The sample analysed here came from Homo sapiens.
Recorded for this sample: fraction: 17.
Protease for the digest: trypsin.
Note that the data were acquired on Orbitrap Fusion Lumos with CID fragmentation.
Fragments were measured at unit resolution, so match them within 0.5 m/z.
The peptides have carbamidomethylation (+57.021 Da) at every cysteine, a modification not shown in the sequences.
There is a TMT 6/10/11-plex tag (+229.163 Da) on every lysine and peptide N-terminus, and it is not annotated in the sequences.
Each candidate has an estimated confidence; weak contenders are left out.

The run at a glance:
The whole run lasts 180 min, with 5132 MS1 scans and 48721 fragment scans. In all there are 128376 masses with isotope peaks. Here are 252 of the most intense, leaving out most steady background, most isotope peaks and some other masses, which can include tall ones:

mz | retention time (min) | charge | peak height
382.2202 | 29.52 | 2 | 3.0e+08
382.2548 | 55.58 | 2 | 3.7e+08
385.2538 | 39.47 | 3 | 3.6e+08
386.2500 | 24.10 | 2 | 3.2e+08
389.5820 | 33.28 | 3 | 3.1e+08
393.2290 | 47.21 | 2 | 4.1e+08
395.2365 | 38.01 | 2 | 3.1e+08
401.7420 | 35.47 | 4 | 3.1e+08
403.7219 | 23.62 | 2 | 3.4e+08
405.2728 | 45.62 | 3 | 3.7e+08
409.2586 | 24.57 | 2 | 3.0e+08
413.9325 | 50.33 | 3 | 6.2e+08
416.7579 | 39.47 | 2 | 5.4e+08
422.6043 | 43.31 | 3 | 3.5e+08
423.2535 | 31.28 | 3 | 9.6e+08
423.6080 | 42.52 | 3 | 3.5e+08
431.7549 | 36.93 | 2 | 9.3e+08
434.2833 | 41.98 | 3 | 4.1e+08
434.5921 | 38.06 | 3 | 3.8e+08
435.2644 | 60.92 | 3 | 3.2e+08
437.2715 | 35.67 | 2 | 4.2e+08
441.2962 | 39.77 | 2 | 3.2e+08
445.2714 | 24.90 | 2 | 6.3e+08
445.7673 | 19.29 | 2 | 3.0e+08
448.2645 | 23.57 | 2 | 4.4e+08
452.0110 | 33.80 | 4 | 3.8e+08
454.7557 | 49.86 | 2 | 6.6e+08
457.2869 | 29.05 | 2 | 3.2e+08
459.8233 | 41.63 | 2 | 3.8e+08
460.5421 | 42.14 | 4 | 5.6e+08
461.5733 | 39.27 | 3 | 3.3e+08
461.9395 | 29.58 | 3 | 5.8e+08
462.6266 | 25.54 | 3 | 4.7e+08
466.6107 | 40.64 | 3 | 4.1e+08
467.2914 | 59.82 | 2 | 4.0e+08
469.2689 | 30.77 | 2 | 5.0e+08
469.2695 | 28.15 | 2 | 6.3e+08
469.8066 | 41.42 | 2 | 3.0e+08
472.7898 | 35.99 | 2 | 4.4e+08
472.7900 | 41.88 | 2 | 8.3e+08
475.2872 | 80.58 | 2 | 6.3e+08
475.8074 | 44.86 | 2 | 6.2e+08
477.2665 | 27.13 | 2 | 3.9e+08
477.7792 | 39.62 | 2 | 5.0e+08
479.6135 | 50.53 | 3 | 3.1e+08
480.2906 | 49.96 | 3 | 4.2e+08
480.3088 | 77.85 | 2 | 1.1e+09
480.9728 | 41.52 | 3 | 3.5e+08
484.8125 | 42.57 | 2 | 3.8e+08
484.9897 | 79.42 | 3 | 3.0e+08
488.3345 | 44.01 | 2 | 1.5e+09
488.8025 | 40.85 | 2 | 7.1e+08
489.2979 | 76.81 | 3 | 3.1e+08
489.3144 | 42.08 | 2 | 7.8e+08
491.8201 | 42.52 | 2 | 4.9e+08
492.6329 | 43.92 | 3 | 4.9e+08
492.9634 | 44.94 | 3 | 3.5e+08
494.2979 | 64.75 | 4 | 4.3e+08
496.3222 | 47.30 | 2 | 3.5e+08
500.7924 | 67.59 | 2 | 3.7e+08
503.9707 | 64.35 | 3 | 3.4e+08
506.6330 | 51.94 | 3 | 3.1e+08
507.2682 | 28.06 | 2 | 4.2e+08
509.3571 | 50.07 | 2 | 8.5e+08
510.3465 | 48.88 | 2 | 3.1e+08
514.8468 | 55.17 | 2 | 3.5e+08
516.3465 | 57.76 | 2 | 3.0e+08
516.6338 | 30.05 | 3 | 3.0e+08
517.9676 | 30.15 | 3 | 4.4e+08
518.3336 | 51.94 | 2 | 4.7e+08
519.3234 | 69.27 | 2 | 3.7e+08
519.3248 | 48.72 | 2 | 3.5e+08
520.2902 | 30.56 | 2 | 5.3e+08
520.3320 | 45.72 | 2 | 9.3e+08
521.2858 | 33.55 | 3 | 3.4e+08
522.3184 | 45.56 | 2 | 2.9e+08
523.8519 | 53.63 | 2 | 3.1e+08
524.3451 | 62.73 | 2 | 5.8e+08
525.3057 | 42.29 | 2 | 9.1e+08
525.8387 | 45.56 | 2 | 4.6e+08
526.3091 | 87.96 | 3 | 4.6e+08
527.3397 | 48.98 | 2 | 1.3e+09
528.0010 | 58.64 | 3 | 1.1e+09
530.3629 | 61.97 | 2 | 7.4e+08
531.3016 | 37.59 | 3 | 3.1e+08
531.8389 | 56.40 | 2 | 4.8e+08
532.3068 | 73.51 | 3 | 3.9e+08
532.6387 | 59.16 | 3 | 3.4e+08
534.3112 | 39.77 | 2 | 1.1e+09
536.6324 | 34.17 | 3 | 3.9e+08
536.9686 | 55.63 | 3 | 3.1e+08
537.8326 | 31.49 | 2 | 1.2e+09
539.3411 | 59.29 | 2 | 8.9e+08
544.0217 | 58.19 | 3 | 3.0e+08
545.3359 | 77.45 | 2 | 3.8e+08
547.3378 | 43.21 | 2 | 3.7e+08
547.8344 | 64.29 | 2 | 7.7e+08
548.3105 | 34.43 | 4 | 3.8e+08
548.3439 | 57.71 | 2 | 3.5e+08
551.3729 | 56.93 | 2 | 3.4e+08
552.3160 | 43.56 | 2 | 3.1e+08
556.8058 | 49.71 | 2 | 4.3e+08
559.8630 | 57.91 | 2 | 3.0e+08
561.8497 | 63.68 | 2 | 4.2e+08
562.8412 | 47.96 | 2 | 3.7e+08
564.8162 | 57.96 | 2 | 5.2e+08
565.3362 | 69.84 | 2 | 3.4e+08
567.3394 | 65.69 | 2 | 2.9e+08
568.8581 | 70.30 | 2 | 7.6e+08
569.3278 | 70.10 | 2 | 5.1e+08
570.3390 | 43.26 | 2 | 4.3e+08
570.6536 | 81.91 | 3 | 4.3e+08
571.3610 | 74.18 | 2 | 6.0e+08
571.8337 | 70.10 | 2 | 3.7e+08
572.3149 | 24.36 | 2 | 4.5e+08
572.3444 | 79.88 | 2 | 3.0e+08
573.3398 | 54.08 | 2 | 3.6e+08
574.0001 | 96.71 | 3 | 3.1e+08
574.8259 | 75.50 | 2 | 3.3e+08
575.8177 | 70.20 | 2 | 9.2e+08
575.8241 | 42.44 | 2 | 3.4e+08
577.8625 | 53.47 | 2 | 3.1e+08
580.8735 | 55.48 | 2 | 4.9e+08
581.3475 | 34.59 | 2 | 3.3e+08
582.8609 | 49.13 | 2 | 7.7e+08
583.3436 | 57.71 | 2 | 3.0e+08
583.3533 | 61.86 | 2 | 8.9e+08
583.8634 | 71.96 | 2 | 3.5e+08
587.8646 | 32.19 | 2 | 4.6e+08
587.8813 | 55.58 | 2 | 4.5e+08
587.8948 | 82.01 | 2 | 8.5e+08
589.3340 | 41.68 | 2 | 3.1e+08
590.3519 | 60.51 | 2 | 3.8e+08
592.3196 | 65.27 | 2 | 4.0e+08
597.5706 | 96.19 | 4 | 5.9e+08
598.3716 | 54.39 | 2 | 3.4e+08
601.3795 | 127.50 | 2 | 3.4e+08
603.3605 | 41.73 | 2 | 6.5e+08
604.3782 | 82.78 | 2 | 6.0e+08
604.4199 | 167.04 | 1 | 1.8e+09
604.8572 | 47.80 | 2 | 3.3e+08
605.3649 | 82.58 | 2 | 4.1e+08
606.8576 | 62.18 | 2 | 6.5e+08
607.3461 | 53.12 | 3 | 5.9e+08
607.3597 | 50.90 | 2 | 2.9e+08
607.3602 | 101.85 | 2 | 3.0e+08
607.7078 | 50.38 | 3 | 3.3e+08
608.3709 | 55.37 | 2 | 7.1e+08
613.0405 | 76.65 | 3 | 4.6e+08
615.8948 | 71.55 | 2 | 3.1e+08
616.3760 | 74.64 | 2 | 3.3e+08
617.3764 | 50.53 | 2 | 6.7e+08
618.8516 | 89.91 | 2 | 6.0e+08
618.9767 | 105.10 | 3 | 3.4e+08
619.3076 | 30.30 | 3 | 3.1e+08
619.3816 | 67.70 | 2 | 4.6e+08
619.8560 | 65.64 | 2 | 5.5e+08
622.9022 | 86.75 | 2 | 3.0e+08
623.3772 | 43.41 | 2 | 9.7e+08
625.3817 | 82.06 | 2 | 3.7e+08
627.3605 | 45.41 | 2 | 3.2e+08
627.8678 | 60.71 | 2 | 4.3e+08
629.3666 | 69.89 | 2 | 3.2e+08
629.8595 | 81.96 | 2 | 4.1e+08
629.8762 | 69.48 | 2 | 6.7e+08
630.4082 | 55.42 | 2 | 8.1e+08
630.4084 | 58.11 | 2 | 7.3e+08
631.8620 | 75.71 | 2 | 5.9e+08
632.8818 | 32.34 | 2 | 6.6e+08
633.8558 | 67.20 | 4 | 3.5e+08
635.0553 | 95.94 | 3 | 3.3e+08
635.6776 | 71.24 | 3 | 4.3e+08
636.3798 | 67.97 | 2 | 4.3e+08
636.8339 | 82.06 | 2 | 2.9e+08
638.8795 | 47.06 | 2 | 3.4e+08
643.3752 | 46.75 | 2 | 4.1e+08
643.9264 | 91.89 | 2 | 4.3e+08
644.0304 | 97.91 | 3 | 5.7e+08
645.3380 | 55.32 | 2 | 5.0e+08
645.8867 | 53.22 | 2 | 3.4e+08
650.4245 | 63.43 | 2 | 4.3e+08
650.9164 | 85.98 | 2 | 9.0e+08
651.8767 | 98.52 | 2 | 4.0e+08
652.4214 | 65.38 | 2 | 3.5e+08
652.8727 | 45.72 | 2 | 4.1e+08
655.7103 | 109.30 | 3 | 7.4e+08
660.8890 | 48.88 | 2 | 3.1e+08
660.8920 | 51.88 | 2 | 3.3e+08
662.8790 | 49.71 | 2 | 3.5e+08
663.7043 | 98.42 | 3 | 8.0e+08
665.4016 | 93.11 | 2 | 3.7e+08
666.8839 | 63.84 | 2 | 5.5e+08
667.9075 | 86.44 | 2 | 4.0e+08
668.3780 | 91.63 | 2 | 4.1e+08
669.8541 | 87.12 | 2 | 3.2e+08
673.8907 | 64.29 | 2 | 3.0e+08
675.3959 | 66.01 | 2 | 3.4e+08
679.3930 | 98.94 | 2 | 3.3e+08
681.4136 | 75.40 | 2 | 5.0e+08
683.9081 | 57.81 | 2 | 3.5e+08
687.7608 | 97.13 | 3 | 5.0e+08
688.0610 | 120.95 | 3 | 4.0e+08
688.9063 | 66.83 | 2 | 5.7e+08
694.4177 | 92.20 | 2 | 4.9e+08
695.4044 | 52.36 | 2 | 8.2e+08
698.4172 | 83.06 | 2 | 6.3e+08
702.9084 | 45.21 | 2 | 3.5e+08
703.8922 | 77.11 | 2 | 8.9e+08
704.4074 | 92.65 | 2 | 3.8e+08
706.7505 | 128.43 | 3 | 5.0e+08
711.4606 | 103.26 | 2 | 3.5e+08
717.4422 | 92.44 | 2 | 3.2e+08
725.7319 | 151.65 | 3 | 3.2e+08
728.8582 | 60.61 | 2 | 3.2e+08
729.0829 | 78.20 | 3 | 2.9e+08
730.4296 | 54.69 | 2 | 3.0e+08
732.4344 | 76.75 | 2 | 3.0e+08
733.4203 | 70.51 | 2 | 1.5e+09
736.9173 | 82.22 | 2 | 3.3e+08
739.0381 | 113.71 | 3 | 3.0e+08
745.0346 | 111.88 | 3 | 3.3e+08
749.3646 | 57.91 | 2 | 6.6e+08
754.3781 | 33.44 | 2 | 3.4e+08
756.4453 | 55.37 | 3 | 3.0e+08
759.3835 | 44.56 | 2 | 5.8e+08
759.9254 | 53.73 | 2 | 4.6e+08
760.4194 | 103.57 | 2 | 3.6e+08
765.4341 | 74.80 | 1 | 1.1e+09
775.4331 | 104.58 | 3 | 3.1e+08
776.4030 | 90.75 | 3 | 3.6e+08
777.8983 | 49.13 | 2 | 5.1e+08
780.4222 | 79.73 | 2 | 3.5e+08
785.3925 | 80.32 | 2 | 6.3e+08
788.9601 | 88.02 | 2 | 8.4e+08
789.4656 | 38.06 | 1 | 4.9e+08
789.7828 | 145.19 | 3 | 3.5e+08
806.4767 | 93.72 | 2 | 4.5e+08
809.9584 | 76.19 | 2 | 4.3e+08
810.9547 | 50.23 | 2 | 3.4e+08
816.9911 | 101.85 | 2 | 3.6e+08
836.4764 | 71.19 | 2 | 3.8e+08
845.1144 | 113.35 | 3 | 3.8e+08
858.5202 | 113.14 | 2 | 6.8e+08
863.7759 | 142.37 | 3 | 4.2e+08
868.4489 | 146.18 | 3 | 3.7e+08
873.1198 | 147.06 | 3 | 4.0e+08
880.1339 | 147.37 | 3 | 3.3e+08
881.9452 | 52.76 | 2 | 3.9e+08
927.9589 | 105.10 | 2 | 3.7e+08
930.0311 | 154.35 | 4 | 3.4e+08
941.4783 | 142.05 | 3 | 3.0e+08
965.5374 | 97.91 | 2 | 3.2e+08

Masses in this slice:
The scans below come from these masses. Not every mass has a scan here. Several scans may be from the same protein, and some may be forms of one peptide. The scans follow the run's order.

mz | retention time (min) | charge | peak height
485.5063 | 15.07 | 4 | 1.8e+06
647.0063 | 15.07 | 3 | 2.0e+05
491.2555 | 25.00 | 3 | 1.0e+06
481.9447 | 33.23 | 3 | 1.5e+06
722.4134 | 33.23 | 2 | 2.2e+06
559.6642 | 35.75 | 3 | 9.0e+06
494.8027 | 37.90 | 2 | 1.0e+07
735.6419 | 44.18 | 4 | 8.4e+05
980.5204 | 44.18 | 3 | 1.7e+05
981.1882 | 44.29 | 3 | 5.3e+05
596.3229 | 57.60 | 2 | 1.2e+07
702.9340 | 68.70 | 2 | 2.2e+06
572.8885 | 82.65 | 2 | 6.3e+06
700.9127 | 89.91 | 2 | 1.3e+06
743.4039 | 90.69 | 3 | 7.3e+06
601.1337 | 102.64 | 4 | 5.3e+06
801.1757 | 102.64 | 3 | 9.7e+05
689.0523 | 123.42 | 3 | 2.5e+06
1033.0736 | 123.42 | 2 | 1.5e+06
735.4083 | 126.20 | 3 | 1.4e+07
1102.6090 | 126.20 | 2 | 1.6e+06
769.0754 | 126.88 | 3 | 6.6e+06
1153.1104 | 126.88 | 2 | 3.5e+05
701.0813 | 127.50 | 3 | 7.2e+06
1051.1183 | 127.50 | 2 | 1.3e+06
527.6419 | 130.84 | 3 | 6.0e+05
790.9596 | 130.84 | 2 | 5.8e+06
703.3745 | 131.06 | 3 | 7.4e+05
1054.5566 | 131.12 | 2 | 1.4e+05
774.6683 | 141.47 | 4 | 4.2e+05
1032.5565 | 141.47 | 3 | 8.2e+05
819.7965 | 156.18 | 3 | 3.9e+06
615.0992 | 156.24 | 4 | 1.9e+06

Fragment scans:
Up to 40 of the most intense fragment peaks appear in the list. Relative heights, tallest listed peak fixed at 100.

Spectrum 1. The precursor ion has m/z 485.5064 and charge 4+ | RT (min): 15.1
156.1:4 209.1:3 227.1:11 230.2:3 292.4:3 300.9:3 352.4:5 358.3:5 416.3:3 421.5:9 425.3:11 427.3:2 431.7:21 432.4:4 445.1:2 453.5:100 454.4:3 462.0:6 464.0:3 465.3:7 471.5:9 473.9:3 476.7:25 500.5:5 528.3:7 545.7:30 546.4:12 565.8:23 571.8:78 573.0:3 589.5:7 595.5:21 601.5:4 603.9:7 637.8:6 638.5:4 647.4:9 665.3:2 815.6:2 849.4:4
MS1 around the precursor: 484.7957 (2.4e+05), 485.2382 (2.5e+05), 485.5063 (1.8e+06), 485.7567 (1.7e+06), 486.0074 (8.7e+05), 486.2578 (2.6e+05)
Best hit: SNNTSKPSHSVDAH - confident
Protein: Histone-binding protein RBBP4 (RBBP4, Q09028)
Identified fragments:
156.1 4 y1
209.1 3 y2-H2O
227.1 11 y2
230.2 3 none
292.4 3 none
300.9 3 none
352.4 5 none
358.3 5 none
416.3 3 none
421.5 9 none
425.3 11 y8^2
427.3 2 none
431.7 21 none
432.4 4 none
445.1 2 none
453.5 100 none
454.4 3 none
462.0 6 none
464.0 3 none
465.3 7 none
471.5 9 b9^3
473.9 3 none
476.7 25 none
500.5 5 none
528.3 7 none
545.7 30 b6^2 or b3
546.4 12 none
565.8 23 none
571.8 78 b12^3
573.0 3 none
589.5 7 none
595.5 21 none
601.5 4 none
603.9 7 y9^2
637.8 6 b8^2
638.5 4 none
647.4 9 y10^2 or y6-H2O
665.3 2 y6
815.6 2 none
849.4 4 y8

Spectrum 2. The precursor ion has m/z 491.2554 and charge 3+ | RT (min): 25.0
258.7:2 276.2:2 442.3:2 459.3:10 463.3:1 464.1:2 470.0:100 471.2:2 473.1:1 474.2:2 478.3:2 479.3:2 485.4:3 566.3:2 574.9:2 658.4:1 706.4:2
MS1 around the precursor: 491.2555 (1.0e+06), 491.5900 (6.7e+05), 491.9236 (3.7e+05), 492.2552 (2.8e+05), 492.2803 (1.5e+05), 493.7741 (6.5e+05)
Best hit: SLM[Oxidation]YSEANRR - possible
Protein: Dual E2 ubiquitin-conjugating enzyme/E3 ubiquitin-protein ligase BIRC6 (BIRC6, Q9NR09), if the peptide is right
Identified fragments:
258.7 2 none
276.2 2 none
442.3 2 none
459.3 10 none
463.3 1 none
464.1 2 none
470.0 100 b6-H2O^2
471.2 2 none
473.1 1 none
474.2 2 none
478.3 2 none
479.3 2 none
485.4 3 precursor-H2O^3
566.3 2 none
574.9 2 none
658.4 1 none
706.4 2 none

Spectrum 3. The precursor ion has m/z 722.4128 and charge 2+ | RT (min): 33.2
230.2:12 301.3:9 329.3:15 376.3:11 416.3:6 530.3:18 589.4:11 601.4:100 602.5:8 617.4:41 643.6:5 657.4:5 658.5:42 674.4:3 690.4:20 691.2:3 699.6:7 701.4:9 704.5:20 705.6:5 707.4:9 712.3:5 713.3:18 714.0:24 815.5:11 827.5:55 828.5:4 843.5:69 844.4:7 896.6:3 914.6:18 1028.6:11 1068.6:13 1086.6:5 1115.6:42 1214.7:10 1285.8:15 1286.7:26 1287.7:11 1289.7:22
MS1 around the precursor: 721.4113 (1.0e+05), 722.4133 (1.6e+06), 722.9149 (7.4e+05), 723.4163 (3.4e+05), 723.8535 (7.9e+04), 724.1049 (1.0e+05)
Best hit: VSNSPEPQK - confident
Protein: C-Jun-amino-terminal kinase-interacting protein 4 (SPAG9, O60271)
Identified fragments:
230.2 12 none
301.3 9 a1
329.3 15 b1
376.3 11 y1
416.3 6 b2
530.3 18 b3
589.4 11 a4
601.4 100 y3
602.5 8 y3 M+1
617.4 41 b4
643.6 5 none
657.4 5 none
658.5 42 none
674.4 3 none
690.4 20 none
691.2 3 none
699.6 7 none
701.4 9 none
704.5 20 none
705.6 5 none
707.4 9 none
712.3 5 y4-H2O
713.3 18 none
714.0 24 none
815.5 11 a6
827.5 55 y5
828.5 4 y5 M+1
843.5 69 b6
844.4 7 b6 M+1
896.6 3 y6-H2O
914.6 18 y6
1028.6 11 y7
1068.6 13 b8
1086.6 5 none
1115.6 42 y8
1214.7 10 none
1285.8 15 none
1286.7 26 none
1287.7 11 none
1289.7 22 none

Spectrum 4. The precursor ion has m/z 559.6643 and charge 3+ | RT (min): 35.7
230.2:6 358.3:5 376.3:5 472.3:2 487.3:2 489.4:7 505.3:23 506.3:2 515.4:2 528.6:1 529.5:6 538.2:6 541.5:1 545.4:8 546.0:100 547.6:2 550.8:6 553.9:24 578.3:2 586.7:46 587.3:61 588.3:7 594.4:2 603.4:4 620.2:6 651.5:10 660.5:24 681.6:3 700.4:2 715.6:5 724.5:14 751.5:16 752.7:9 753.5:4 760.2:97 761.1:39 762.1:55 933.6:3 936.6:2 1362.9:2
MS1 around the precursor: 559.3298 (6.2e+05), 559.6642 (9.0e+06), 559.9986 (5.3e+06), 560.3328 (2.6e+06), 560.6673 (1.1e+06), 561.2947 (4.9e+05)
Best hit: QNDLKDEK - confident
Protein: Alpha-catulin (CTNNAL1, Q9UBT7)
Identified fragments:
230.2 6 none
358.3 5 none
376.3 5 y1
472.3 2 b2
487.3 2 none
489.4 7 y4^2
505.3 23 y2
506.3 2 y2 M+1
515.4 2 none
528.6 1 none
529.5 6 b5^2
538.2 6 none
541.5 1 none
545.4 8 none
546.0 100 y5^2
547.6 2 none
550.8 6 none
553.9 24 precursor-H2O^3
578.3 2 none
586.7 46 b6^2
587.3 61 b3
588.3 7 b3 M+1
594.4 2 none
603.4 4 none
620.2 6 y3
651.5 10 b7^2 or y7-H2O^2
660.5 24 y7^2
681.6 3 none
700.4 2 b4
715.6 5 none
724.5 14 none
751.5 16 none
752.7 9 none
753.5 4 none
760.2 97 none
761.1 39 none
762.1 55 none
933.6 3 none
936.6 2 none
1362.9 2 none

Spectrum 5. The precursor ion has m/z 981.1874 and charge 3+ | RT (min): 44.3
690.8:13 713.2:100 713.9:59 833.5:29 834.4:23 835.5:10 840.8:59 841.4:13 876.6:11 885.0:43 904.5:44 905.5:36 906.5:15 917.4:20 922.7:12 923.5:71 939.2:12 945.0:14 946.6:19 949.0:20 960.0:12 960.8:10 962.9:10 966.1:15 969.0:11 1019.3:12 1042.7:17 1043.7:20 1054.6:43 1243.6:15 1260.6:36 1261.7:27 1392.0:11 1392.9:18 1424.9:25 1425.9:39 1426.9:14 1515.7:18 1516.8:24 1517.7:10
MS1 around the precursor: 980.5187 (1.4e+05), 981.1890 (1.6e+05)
Best hit: AQTSTDAPTSAPSAPPSTPTPSAGKR picked at isotope +2 - possible
Protein: SURP and G-patch domain-containing protein 1 (SUGP1, Q8IWZ8), if the peptide is right
Identified fragments:
690.8 13 none
713.2 100 y12^2
713.9 59 none
833.5 29 b6
834.4 23 none
835.5 10 none
840.8 59 y15^2
841.4 13 none
876.6 11 none
885.0 43 none
904.5 44 b7
905.5 36 none
906.5 15 none
917.4 20 none
922.7 12 none
923.5 71 none
939.2 12 none
945.0 14 none
946.6 19 none
949.0 20 none
960.0 12 none
960.8 10 none
962.9 10 none
966.1 15 none
969.0 11 none
1019.3 12 none
1042.7 17 y8
1043.7 20 none
1054.6 43 none
1243.6 15 b11-NH3
1260.6 36 b11
1261.7 27 b11 M+1
1392.0 11 none
1392.9 18 none
1424.9 25 y12
1425.9 39 none
1426.9 14 none
1515.7 18 b14
1516.8 24 none
1517.7 10 none

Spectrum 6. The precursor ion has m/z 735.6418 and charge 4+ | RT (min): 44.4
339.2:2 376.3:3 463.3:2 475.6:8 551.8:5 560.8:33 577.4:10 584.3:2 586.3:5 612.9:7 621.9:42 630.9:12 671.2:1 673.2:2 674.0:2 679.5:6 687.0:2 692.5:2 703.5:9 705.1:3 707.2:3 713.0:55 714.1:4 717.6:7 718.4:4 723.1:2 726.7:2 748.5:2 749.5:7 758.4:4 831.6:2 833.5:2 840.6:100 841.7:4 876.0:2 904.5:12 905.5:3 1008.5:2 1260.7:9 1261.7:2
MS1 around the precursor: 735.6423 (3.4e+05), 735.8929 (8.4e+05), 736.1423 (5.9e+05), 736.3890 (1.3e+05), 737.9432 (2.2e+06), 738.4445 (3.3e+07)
Best hit: AQTSTDAPTSAPSAPPSTPTPSAGKR - probable
Protein: SURP and G-patch domain-containing protein 1 (SUGP1, Q8IWZ8)
Identified fragments:
339.2 2 none
376.3 3 none
463.3 2 none
475.6 8 none
551.8 5 none
560.8 33 y15^3
577.4 10 none
584.3 2 none
586.3 5 none
612.9 7 none
621.9 42 none
630.9 12 b11^2
671.2 1 none
673.2 2 none
674.0 2 none
679.5 6 none
687.0 2 none
692.5 2 none
703.5 9 y20^3
705.1 3 none
707.2 3 none
713.0 55 y12^2
714.1 4 none
717.6 7 none
718.4 4 none
723.1 2 b13^2
726.7 2 none
748.5 2 none
749.5 7 b14-H2O^2
758.4 4 b14^2
831.6 2 y15-H2O^2
833.5 2 b6
840.6 100 y15^2
841.7 4 none
876.0 2 y16^2
904.5 12 b7
905.5 3 b7 M+1
1008.5 2 none
1260.7 9 b11
1261.7 2 b11 M+1

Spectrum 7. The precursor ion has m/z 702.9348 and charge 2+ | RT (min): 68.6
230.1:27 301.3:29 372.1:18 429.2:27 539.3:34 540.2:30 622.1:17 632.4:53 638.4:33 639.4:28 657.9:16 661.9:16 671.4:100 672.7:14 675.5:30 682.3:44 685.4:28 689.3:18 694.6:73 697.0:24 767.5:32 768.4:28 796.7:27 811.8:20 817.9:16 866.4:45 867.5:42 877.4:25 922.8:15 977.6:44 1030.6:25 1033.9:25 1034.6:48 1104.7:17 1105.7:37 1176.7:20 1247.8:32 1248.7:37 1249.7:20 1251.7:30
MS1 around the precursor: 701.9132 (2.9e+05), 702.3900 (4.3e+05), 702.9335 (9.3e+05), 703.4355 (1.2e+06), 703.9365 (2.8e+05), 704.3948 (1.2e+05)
Best hit: AAGPLQVYK - confident
Protein: Peroxisomal targeting signal 2 receptor (PEX7, O00628)
Identified fragments:
230.1 27 none
301.3 29 b1
372.1 18 b2
429.2 27 b3
539.3 34 y2
540.2 30 none
622.1 17 none
632.4 53 none
638.4 33 y3
639.4 28 b5
657.9 16 none
661.9 16 none
671.4 100 none
672.7 14 none
675.5 30 none
682.3 44 none
685.4 28 none
689.3 18 none
694.6 73 none
697.0 24 none
767.5 32 b6
768.4 28 none
796.7 27 none
811.8 20 none
817.9 16 none
866.4 45 b7
867.5 42 none
877.4 25 none
922.8 15 none
977.6 44 none
1030.6 25 none
1033.9 25 none
1034.6 48 none
1104.7 17 y8
1105.7 37 none
1176.7 20 none
1247.8 32 none
1248.7 37 none
1249.7 20 none
1251.7 30 none

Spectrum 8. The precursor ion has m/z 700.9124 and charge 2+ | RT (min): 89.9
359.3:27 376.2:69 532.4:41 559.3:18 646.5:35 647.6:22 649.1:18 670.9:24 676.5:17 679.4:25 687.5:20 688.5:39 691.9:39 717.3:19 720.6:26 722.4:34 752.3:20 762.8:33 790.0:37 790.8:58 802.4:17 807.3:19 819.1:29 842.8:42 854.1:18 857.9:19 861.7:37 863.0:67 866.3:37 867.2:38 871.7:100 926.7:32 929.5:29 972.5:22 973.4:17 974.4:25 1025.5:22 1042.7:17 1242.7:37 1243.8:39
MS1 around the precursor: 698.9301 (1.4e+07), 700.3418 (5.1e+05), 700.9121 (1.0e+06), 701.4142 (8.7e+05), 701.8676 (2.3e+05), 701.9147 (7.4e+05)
Best hit: ELSYFGVK - confident
Protein: Retinol dehydrogenase 16 (RDH16, O75452)
Identified fragments:
359.3 27 b1 or y1-NH3
376.2 69 y1
532.4 41 y3
559.3 18 b3
646.5 35 none
647.6 22 none
649.1 18 none
670.9 24 none
676.5 17 none
679.4 25 y4
687.5 20 none
688.5 39 none
691.9 39 precursor-H2O^2
717.3 19 none
720.6 26 none
722.4 34 b4
752.3 20 none
762.8 33 none
790.0 37 none
790.8 58 none
802.4 17 none
807.3 19 none
819.1 29 none
842.8 42 none
854.1 18 none
857.9 19 none
861.7 37 none
863.0 67 none
866.3 37 none
867.2 38 none
871.7 100 none
926.7 32 none
929.5 29 y6
972.5 22 none
973.4 17 none
974.4 25 none
1025.5 22 b7
1042.7 17 y7
1242.7 37 none
1243.8 39 none

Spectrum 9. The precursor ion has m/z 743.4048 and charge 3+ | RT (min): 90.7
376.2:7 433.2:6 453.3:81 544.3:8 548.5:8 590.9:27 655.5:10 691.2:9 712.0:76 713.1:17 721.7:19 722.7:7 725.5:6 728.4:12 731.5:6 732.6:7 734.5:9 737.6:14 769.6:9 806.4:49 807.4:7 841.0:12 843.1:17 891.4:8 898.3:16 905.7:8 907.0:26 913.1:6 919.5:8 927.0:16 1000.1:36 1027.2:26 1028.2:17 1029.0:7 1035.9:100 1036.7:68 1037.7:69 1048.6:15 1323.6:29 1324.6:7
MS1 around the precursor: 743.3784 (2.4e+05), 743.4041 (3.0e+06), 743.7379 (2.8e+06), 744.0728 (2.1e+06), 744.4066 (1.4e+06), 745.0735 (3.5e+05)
Best hit: WQFDIECDKTAK - confident
Protein: Mitotic spindle assembly checkpoint protein MAD2A (MAD2L1, Q13257)
Identified fragments:
376.2 7 y1
433.2 6 none
453.3 81 y4^2
544.3 8 b2
548.5 8 y3
590.9 27 y6^2
655.5 10 y7^2
691.2 9 b3
712.0 76 y8^2
713.1 17 none
721.7 19 none
722.7 7 none
725.5 6 none
728.4 12 none
731.5 6 none
732.6 7 none
734.5 9 none
737.6 14 precursor-H2O^3
769.6 9 y9^2
806.4 49 b4
807.4 7 b4 M+1
841.0 12 b9^2
843.1 17 y10^2
891.4 8 b10^2 or a5
898.3 16 none
905.7 8 y4
907.0 26 y11^2
913.1 6 none
919.5 8 b5
927.0 16 b11^2
1000.1 36 none
1027.2 26 none
1028.2 17 none
1029.0 7 none
1035.9 100 none
1036.7 68 none
1037.7 69 none
1048.6 15 b6
1323.6 29 b8
1324.6 7 b8 M+1

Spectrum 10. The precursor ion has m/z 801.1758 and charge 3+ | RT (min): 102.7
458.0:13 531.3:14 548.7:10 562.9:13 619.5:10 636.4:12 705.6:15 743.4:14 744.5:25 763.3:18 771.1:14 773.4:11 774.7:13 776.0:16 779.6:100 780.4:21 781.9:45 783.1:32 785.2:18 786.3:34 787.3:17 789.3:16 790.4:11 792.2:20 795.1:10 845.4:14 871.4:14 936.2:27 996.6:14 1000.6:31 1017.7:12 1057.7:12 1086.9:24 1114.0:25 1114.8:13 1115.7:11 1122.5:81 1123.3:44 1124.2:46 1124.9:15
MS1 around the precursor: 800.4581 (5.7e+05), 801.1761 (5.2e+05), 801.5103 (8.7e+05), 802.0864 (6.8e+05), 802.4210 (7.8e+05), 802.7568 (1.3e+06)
Best hit: KILTPIIFKEENLR - confident
Protein: Small ribosomal subunit protein mS22 (MRPS22, P82650)
Identified fragments:
458.0 13 b4^2
531.3 14 y4
548.7 10 none
562.9 13 b6^2
619.5 10 b7^2
636.4 12 none
705.6 15 none
743.4 14 b13^3
744.5 25 y10^2
763.3 18 none
771.1 14 none
773.4 11 none
774.7 13 none
776.0 16 none
779.6 100 none
780.4 21 none
781.9 45 none
783.1 32 none
785.2 18 none
786.3 34 none
787.3 17 none
789.3 16 none
790.4 11 none
792.2 20 none
795.1 10 y11^2
845.4 14 none
871.4 14 none
936.2 27 b10^2
996.6 14 none
1000.6 31 b11^2
1017.7 12 y6
1057.7 12 b12^2
1086.9 24 none
1114.0 25 none
1114.8 13 none
1115.7 11 none
1122.5 81 none
1123.3 44 none
1124.2 46 none
1124.9 15 b6

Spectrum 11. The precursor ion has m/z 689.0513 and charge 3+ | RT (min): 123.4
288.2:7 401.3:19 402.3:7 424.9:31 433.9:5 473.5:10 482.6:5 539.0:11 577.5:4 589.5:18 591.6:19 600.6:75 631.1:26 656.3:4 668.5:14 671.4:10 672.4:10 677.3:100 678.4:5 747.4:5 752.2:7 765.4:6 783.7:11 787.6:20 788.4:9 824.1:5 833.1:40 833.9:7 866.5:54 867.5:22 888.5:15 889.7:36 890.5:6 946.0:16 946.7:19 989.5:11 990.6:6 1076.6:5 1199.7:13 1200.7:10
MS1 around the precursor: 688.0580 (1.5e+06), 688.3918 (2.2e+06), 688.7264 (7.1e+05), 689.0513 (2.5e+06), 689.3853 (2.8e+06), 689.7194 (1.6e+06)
Best hit: SLFSTTPLTTDDGVLLR - confident
Protein: Dual E2 ubiquitin-conjugating enzyme/E3 ubiquitin-protein ligase BIRC6 (BIRC6, Q9NR09)
Identified fragments:
288.2 7 y2
401.3 19 y3
402.3 7 none
424.9 31 none
433.9 5 b6^2
473.5 10 none
482.6 5 none
539.0 11 b8^2
577.5 4 b3
589.5 18 b9^2
591.6 19 none
600.6 75 y11^2
631.1 26 b10-H2O^2
656.3 4 none
668.5 14 none
671.4 10 none
672.4 10 y6
677.3 100 none
678.4 5 none
747.4 5 b5-H2O
752.2 7 none
765.4 6 b5
783.7 11 b13^2
787.6 20 y7
788.4 9 y7 M+1
824.1 5 b14-H2O^2
833.1 40 b14^2
833.9 7 none
866.5 54 b6
867.5 22 b6 M+1
888.5 15 y8
889.7 36 b15^2
890.5 6 none
946.0 16 b16^2
946.7 19 none
989.5 11 y9
990.6 6 y9 M+1
1076.6 5 b8
1199.7 13 y11
1200.7 10 y11 M+1

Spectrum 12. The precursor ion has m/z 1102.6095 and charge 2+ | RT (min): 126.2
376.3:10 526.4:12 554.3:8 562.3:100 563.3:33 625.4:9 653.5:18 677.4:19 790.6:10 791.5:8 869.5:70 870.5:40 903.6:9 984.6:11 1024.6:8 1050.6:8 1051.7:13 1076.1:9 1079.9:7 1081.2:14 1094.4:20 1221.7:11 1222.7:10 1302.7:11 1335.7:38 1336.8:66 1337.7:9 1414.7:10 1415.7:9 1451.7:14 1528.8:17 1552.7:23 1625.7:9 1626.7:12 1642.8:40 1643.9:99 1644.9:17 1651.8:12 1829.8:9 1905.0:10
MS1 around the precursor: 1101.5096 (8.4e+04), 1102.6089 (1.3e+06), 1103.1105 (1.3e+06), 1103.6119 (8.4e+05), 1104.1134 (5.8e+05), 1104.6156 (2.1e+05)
Best hit: AGPVVTDNGNFILDWK - confident
Protein: Ribose-5-phosphate isomerase (RPIA, P49247)
Identified fragments:
376.3 10 y1
526.4 12 a4
554.3 8 b4
562.3 100 y2
563.3 33 y2 M+1
625.4 9 a5
653.5 18 b5
677.4 19 y3
790.6 10 y4
791.5 8 none
869.5 70 b7
870.5 40 b7 M+1
903.6 9 y5
984.6 11 none
1024.6 8 none
1050.6 8 y6
1051.7 13 none
1076.1 9 none
1079.9 7 none
1081.2 14 none
1094.4 20 precursor-NH3^2
1221.7 11 y8
1222.7 10 y8 M+1
1302.7 11 none
1335.7 38 y9
1336.8 66 none
1337.7 9 none
1414.7 10 b12
1415.7 9 b12 M+1
1451.7 14 none
1528.8 17 none
1552.7 23 none
1625.7 9 b14-NH3
1626.7 12 none
1642.8 40 b14
1643.9 99 none
1644.9 17 none
1651.8 12 none
1829.8 9 none
1905.0 10 none

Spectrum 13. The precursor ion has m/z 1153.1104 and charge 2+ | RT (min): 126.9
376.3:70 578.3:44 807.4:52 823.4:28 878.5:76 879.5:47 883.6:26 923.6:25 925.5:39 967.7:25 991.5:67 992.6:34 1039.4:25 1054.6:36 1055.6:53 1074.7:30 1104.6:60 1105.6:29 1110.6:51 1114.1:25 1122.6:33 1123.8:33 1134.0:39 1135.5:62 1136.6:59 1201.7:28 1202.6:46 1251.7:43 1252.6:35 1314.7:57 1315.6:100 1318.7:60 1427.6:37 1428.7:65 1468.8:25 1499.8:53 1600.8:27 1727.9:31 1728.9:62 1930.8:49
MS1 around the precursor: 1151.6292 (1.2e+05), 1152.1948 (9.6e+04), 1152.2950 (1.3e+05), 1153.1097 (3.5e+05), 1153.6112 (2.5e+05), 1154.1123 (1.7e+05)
Best hit: SFNPYSEFILATGSADK - confident
Protein: Histone-binding protein RBBP4 (RBBP4, Q09028) (or a close relative)
Identified fragments:
376.3 70 y1
578.3 44 b3
807.4 52 y6
823.4 28 none
878.5 76 y7
879.5 47 y7 M+1
883.6 26 none
923.6 25 none
925.5 39 b6
967.7 25 none
991.5 67 y8
992.6 34 y8 M+1
1039.4 25 none
1054.6 36 b7
1055.6 53 none
1074.7 30 none
1104.6 60 y9
1105.6 29 y9 M+1
1110.6 51 none
1114.1 25 none
1122.6 33 none
1123.8 33 none
1134.0 39 none
1135.5 62 none
1136.6 59 none
1201.7 28 b8
1202.6 46 none
1251.7 43 y10
1252.6 35 y10 M+1
1314.7 57 b9
1315.6 100 none
1318.7 60 none
1427.6 37 b10
1428.7 65 none
1468.8 25 none
1499.8 53 none
1600.8 27 none
1727.9 31 y14
1728.9 62 none
1930.8 49 none

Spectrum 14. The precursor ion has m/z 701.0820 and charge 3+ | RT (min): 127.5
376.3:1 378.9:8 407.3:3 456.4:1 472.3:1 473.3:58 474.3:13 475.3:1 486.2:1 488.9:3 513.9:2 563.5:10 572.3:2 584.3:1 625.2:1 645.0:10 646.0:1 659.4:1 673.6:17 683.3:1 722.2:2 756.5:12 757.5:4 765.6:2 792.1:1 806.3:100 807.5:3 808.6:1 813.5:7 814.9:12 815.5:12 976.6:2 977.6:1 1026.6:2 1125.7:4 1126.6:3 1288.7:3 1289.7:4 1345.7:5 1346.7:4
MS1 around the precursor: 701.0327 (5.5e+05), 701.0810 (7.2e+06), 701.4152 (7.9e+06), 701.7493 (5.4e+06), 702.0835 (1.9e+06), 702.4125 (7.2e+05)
Best hit: AIGLLDVDVYGPSVPK - confident
Protein: Iron-sulfur cluster transfer protein NUBPL (NUBPL, Q8TB37)
Identified fragments:
376.3 1 y1
378.9 8 y5^2
407.3 3 y6^2
456.4 1 none
472.3 1 none
473.3 58 y2
474.3 13 y2 M+1
475.3 1 none
486.2 1 none
488.9 3 y7^2
513.9 2 none
563.5 10 b9^2
572.3 2 y3
584.3 1 none
625.2 1 none
645.0 10 b10^2
646.0 1 none
659.4 1 y4
673.6 17 b11^2
683.3 1 none
722.2 2 b12^2
756.5 12 y5
757.5 4 y5 M+1
765.6 2 b13^2
792.1 1 none
806.3 100 b14-H2O^2
807.5 3 none
808.6 1 none
813.5 7 y6
814.9 12 b14^2
815.5 12 none
976.6 2 y7
977.6 1 y7 M+1
1026.6 2 b8
1125.7 4 b9
1126.6 3 b9 M+1
1288.7 3 b10
1289.7 4 y10
1345.7 5 b11
1346.7 4 b11 M+1

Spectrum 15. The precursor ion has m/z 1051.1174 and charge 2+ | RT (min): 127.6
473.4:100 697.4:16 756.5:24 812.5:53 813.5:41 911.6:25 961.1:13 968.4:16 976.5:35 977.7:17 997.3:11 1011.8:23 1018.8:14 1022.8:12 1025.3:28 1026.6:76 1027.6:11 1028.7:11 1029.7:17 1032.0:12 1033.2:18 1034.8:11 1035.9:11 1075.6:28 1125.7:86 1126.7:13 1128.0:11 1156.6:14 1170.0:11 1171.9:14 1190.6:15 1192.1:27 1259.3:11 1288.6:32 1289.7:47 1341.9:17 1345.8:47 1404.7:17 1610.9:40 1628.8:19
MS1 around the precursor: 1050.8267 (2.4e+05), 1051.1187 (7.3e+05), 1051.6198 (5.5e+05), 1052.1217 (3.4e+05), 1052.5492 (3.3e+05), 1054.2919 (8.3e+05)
Same neutral mass as scan 14, in a different charge state and at about the same time. Shared peaks include scan 14's b9, b10, b11, y2, y5, y6, y7 and y10.
Best hit: AIGLLDVDVYGPSVPK - confident
Protein: Iron-sulfur cluster transfer protein NUBPL (NUBPL, Q8TB37)
Identified fragments:
473.4 100 y2
697.4 16 b5
756.5 24 y5
812.5 53 b6
813.5 41 y6
911.6 25 b7
961.1 13 none
968.4 16 none
976.5 35 y7
977.7 17 y7 M+1
997.3 11 none
1011.8 23 none
1018.8 14 none
1022.8 12 none
1025.3 28 none
1026.6 76 b8
1027.6 11 b8 M+1
1028.7 11 none
1029.7 17 none
1032.0 12 none
1033.2 18 none
1034.8 11 none
1035.9 11 none
1075.6 28 y8
1125.7 86 b9
1126.7 13 b9 M+1
1128.0 11 none
1156.6 14 none
1170.0 11 none
1171.9 14 none
1190.6 15 y9
1192.1 27 none
1259.3 11 none
1288.6 32 b10
1289.7 47 y10
1341.9 17 none
1345.8 47 b11
1404.7 17 y11
1610.9 40 b14-H2O
1628.8 19 b14

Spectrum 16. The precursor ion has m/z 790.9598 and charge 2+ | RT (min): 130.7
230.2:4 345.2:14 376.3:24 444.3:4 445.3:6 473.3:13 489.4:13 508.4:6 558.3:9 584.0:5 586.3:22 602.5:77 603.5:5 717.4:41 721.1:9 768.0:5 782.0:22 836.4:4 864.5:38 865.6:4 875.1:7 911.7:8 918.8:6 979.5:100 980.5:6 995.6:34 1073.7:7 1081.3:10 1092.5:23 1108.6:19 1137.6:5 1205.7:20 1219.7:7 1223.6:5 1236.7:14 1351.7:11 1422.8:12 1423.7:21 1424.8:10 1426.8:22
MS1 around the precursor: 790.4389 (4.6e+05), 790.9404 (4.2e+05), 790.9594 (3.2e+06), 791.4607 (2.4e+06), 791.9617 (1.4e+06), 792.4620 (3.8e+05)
Best hit: DQLMFDLLK - confident
Protein: Dual E2 ubiquitin-conjugating enzyme/E3 ubiquitin-protein ligase BIRC6 (BIRC6, Q9NR09)
Identified fragments:
230.2 4 none
345.2 14 b1
376.3 24 y1
444.3 4 none
445.3 6 a2
473.3 13 b2
489.4 13 y2
508.4 6 none
558.3 9 a3
584.0 5 none
586.3 22 b3
602.5 77 y3
603.5 5 y3 M+1
717.4 41 y4
721.1 9 none
768.0 5 none
782.0 22 precursor-H2O^2
836.4 4 a5
864.5 38 y5
865.6 4 y5 M+1
875.1 7 none
911.7 8 none
918.8 6 none
979.5 100 b6
980.5 6 b6 M+1
995.6 34 y6
1073.7 7 none
1081.3 10 none
1092.5 23 b7
1108.6 19 y7
1137.6 5 none
1205.7 20 b8
1219.7 7 y8-NH3
1223.6 5 none
1236.7 14 y8
1351.7 11 none
1422.8 12 none
1423.7 21 none
1424.8 10 none
1426.8 22 none

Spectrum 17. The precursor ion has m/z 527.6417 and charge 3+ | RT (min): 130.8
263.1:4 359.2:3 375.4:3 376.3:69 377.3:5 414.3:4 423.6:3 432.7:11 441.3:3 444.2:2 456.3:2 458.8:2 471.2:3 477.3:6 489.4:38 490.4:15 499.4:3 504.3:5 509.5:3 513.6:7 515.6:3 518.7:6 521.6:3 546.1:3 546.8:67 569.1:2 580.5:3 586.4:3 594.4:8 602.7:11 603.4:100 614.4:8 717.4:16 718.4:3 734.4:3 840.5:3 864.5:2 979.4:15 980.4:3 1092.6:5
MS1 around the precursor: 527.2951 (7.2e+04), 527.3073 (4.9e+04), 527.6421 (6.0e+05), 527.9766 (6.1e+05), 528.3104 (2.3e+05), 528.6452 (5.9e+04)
The same neutral mass as scan 16, in a different charge state and at about the same time. Shared peaks include scan 16's b3, b6, b7, y1 and y2.
Best hit: DQLMFDLLK - confident
Protein: Dual E2 ubiquitin-conjugating enzyme/E3 ubiquitin-protein ligase BIRC6 (BIRC6, Q9NR09)
Identified fragments:
263.1 4 none
359.2 3 none
375.4 3 none
376.3 69 y1
377.3 5 y1 M+1
414.3 4 none
423.6 3 none
432.7 11 y5^2 or b5^2
441.3 3 none
444.2 2 none
456.3 2 b2-NH3
458.8 2 none
471.2 3 none
477.3 6 none
489.4 38 y2
490.4 15 none
499.4 3 none
504.3 5 none
509.5 3 none
513.6 7 none
515.6 3 none
518.7 6 none
521.6 3 none
546.1 3 none
546.8 67 b7^2
569.1 2 none
580.5 3 none
586.4 3 b3
594.4 8 b8-H2O^2
602.7 11 none
603.4 100 b8^2
614.4 8 none
717.4 16 b4
718.4 3 b4 M+1
734.4 3 none
840.5 3 none
864.5 2 none
979.4 15 b6
980.4 3 b6 M+1
1092.6 5 b7

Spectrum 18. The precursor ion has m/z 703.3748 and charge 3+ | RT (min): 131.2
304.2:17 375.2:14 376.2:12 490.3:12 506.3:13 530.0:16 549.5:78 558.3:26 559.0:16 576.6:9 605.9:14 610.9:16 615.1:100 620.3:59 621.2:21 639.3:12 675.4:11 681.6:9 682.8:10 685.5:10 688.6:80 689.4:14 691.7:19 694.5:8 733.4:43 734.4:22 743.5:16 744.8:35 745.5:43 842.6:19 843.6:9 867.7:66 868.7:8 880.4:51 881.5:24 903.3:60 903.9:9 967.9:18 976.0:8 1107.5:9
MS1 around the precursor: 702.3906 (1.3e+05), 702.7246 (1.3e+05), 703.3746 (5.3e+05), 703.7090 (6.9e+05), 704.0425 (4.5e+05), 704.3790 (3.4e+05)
Best hit: M[Oxidation]IPGVVDTGLFINMAER - confident
Protein: Ribose-5-phosphate isomerase (RPIA, P49247)
Identified fragments:
304.2 17 y2
375.2 14 y3
376.2 12 none
490.3 12 b2
506.3 13 y4
530.0 16 b8^2
549.5 78 b9-H2O^2
558.3 26 b9^2
559.0 16 none
576.6 9 y10^2
605.9 14 b10-H2O^2
610.9 16 none
615.1 100 b10^2
620.3 59 y5
621.2 21 y5 M+1
639.3 12 none
675.4 11 none
681.6 9 none
682.8 10 none
685.5 10 none
688.6 80 b11^2
689.4 14 none
691.7 19 none
694.5 8 none
733.4 43 y6
734.4 22 y6 M+1
743.5 16 b5
744.8 35 b12^2
745.5 43 none
842.6 19 b6
843.6 9 b6 M+1
867.7 66 b14^2
868.7 8 none
880.4 51 y7
881.5 24 y7 M+1
903.3 60 b15^2
903.9 9 none
967.9 18 b16^2
976.0 8 none
1107.5 9 none

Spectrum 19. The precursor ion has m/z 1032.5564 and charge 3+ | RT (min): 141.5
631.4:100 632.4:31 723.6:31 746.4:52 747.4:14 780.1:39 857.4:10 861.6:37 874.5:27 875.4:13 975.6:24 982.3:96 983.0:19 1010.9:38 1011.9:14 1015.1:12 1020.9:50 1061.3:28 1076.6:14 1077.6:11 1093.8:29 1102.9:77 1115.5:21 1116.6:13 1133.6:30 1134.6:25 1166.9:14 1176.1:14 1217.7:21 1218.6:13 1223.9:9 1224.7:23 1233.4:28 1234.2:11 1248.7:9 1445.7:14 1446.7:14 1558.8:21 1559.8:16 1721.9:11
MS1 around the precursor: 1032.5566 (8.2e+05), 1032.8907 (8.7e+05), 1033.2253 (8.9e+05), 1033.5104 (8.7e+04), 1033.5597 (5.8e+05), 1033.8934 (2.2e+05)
Best hit: LNGLSSDSTIDILYQLGTTQDPGTK - probable
Protein: Dual E2 ubiquitin-conjugating enzyme/E3 ubiquitin-protein ligase BIRC6 (BIRC6, Q9NR09)
Identified fragments:
631.4 100 y4
632.4 31 y4 M+1
723.6 31 b12^2
746.4 52 y5
747.4 14 y5 M+1
780.1 39 b13^2
857.4 10 y6-NH3
861.6 37 b14^2
874.5 27 y6
875.4 13 y6 M+1
975.6 24 y7
982.3 96 b16^2
983.0 19 none
1010.9 38 b17^2
1011.9 14 none
1015.1 12 none
1020.9 50 none
1061.3 28 b18^2
1076.6 14 y8
1077.6 11 y8 M+1
1093.8 29 none
1102.9 77 b19-H2O^2
1115.5 21 y9-H2O
1116.6 13 y9-H2O M+1
1133.6 30 y9
1134.6 25 y9 M+1
1166.9 14 b20-H2O^2
1176.1 14 b20^2
1217.7 21 b10
1218.6 13 b10 M+1
1223.9 9 none
1224.7 23 none
1233.4 28 b21^2
1234.2 11 none
1248.7 9 none
1445.7 14 b12
1446.7 14 b12 M+1
1558.8 21 b13
1559.8 16 b13 M+1
1721.9 11 b14

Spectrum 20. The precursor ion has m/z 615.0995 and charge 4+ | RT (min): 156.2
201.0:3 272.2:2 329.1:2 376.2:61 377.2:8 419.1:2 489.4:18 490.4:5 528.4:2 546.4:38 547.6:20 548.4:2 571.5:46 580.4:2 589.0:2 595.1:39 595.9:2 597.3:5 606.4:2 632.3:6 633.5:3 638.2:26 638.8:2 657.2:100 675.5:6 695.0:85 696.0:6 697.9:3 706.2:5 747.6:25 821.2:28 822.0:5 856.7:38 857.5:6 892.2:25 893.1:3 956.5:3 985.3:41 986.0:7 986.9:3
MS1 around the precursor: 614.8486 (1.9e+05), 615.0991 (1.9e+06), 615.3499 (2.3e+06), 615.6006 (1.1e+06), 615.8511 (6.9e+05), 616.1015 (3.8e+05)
Best hit: TSQDLIHQLEVFAAEGLK - confident
Protein: Alpha-catulin (CTNNAL1, Q9UBT7)
Identified fragments:
201.0 3 none
272.2 2 none
329.1 2 none
376.2 61 y1
377.2 8 y1 M+1
419.1 2 none
489.4 18 y2
490.4 5 y2 M+1
528.4 2 none
546.4 38 y3 or b3
547.6 20 none
548.4 2 none
571.5 46 none
580.4 2 none
589.0 2 none
595.1 39 none
595.9 2 none
597.3 5 none
606.4 2 none
632.3 6 none
633.5 3 b9^2
638.2 26 y15^3
638.8 2 none
657.2 100 none
675.5 6 y4
695.0 85 none
696.0 6 none
697.9 3 b10^2
706.2 5 none
747.6 25 b11^2
821.2 28 b12^2
822.0 5 none
856.7 38 b13^2
857.5 6 none
892.2 25 b14^2
893.1 3 none
956.5 3 none
985.3 41 b16^2
986.0 7 none
986.9 3 none

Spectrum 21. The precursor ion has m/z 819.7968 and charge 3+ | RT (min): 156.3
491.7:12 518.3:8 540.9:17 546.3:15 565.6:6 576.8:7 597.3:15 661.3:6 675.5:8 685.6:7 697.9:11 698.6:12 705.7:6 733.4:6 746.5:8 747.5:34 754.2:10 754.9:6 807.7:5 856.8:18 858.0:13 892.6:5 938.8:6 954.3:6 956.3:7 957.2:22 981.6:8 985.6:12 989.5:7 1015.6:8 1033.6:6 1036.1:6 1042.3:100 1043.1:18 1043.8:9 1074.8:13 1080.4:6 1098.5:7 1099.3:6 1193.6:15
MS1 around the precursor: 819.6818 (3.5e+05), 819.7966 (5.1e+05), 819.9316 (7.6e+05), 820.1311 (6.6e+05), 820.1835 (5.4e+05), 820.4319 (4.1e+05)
Same neutral mass as scan 20, in a different charge state and at about the same time. The peaks in common include scan 20's b10^2, b11^2, b13^2 and y4.
Best hit: TSQDLIHQLEVFAAEGLK - confident
Protein: Alpha-catulin (CTNNAL1, Q9UBT7)
Identified fragments:
491.7 12 none
518.3 8 a3
540.9 17 none
546.3 15 y3 or b3
565.6 6 none
576.8 7 b8^2
597.3 15 y9^2
661.3 6 b4
675.5 8 y4
685.6 7 none
697.9 11 b10^2
698.6 12 none
705.7 6 none
733.4 6 none
746.5 8 y5
747.5 34 b11^2
754.2 10 none
754.9 6 none
807.7 5 none
856.8 18 b13^2
858.0 13 none
892.6 5 none
938.8 6 none
954.3 6 none
956.3 7 none
957.2 22 none
981.6 8 none
985.6 12 none
989.5 7 none
1015.6 8 none
1033.6 6 none
1036.1 6 none
1042.3 100 none
1043.1 18 none
1043.8 9 none
1074.8 13 none
1080.4 6 none
1098.5 7 none
1099.3 6 none
1193.6 15 none

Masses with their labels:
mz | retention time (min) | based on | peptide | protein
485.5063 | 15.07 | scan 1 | SNNTSKPSHSVDAH | RBBP4
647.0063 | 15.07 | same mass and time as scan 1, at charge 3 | SNNTSKPSHSVDAH | RBBP4
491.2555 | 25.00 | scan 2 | SLM[Oxidation]YSEANRR (uncertain) | BIRC6, if the peptide is right
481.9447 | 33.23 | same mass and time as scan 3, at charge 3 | VSNSPEPQK | SPAG9
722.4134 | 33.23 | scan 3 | VSNSPEPQK | SPAG9
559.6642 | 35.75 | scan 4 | QNDLKDEK | CTNNAL1
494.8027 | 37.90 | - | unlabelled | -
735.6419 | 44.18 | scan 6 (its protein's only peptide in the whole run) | AQTSTDAPTSAPSAPPSTPTPSAGKR | SUGP1 (rests on one peptide)
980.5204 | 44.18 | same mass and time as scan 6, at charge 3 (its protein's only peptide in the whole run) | AQTSTDAPTSAPSAPPSTPTPSAGKR | SUGP1 (rests on one peptide)
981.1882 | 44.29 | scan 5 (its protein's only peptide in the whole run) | AQTSTDAPTSAPSAPPSTPTPSAGKR picked at isotope +2 (uncertain) | SUGP1, if the peptide is right (rests on one peptide)
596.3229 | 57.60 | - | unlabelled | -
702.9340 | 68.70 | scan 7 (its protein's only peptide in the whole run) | AAGPLQVYK | PEX7 (rests on one peptide)
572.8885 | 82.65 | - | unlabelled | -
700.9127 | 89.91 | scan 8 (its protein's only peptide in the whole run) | ELSYFGVK | RDH16 (rests on one peptide)
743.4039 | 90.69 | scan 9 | WQFDIECDKTAK | MAD2L1
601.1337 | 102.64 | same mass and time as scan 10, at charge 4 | KILTPIIFKEENLR | MRPS22
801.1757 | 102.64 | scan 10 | KILTPIIFKEENLR | MRPS22
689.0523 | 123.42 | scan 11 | SLFSTTPLTTDDGVLLR | BIRC6
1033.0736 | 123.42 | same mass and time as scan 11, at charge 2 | SLFSTTPLTTDDGVLLR | BIRC6
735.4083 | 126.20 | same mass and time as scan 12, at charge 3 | AGPVVTDNGNFILDWK | RPIA
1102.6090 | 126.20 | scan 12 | AGPVVTDNGNFILDWK | RPIA
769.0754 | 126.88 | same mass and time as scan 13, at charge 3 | SFNPYSEFILATGSADK | RBBP4 (or a close relative)
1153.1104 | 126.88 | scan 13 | SFNPYSEFILATGSADK | RBBP4 (or a close relative)
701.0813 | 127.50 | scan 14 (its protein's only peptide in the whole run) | AIGLLDVDVYGPSVPK | NUBPL (rests on one peptide)
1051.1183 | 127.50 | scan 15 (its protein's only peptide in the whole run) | AIGLLDVDVYGPSVPK | NUBPL (rests on one peptide)
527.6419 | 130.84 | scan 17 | DQLMFDLLK | BIRC6
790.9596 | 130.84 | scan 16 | DQLMFDLLK | BIRC6
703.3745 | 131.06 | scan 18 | M[Oxidation]IPGVVDTGLFINMAER | RPIA
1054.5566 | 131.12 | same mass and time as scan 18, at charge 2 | M[Oxidation]IPGVVDTGLFINMAER | RPIA
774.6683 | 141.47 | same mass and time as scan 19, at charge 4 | LNGLSSDSTIDILYQLGTTQDPGTK | BIRC6
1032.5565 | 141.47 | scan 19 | LNGLSSDSTIDILYQLGTTQDPGTK | BIRC6
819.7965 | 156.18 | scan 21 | TSQDLIHQLEVFAAEGLK | CTNNAL1
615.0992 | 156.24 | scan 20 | TSQDLIHQLEVFAAEGLK | CTNNAL1

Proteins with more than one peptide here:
- Scans 1 and 13: 2 peptides of Histone-binding protein RBBP4 (RBBP4, Q09028). These scans cover residues 259-272 and 280-296 of its 425 residues. 1 of the peptides could also come from a close relative.
- Scans 4, 20 and 21: 2 peptides of Alpha-catulin (CTNNAL1, Q9UBT7). These scans cover residues 212-219 and 619-636 of its 734 residues.
- Scans 11, 16, 17 and 19: 3 peptides of Dual E2 ubiquitin-conjugating enzyme/E3 ubiquitin-protein ligase BIRC6 (BIRC6, Q9NR09). These scans cover residues 2916-2924, 3423-3447 and 4219-4235 of its 4857 residues. Scan 2 may belong here too.
- Scans 12 and 18: 2 peptides of Ribose-5-phosphate isomerase (RPIA, P49247). These scans cover residues 246-261 and 277-293 of its 311 residues.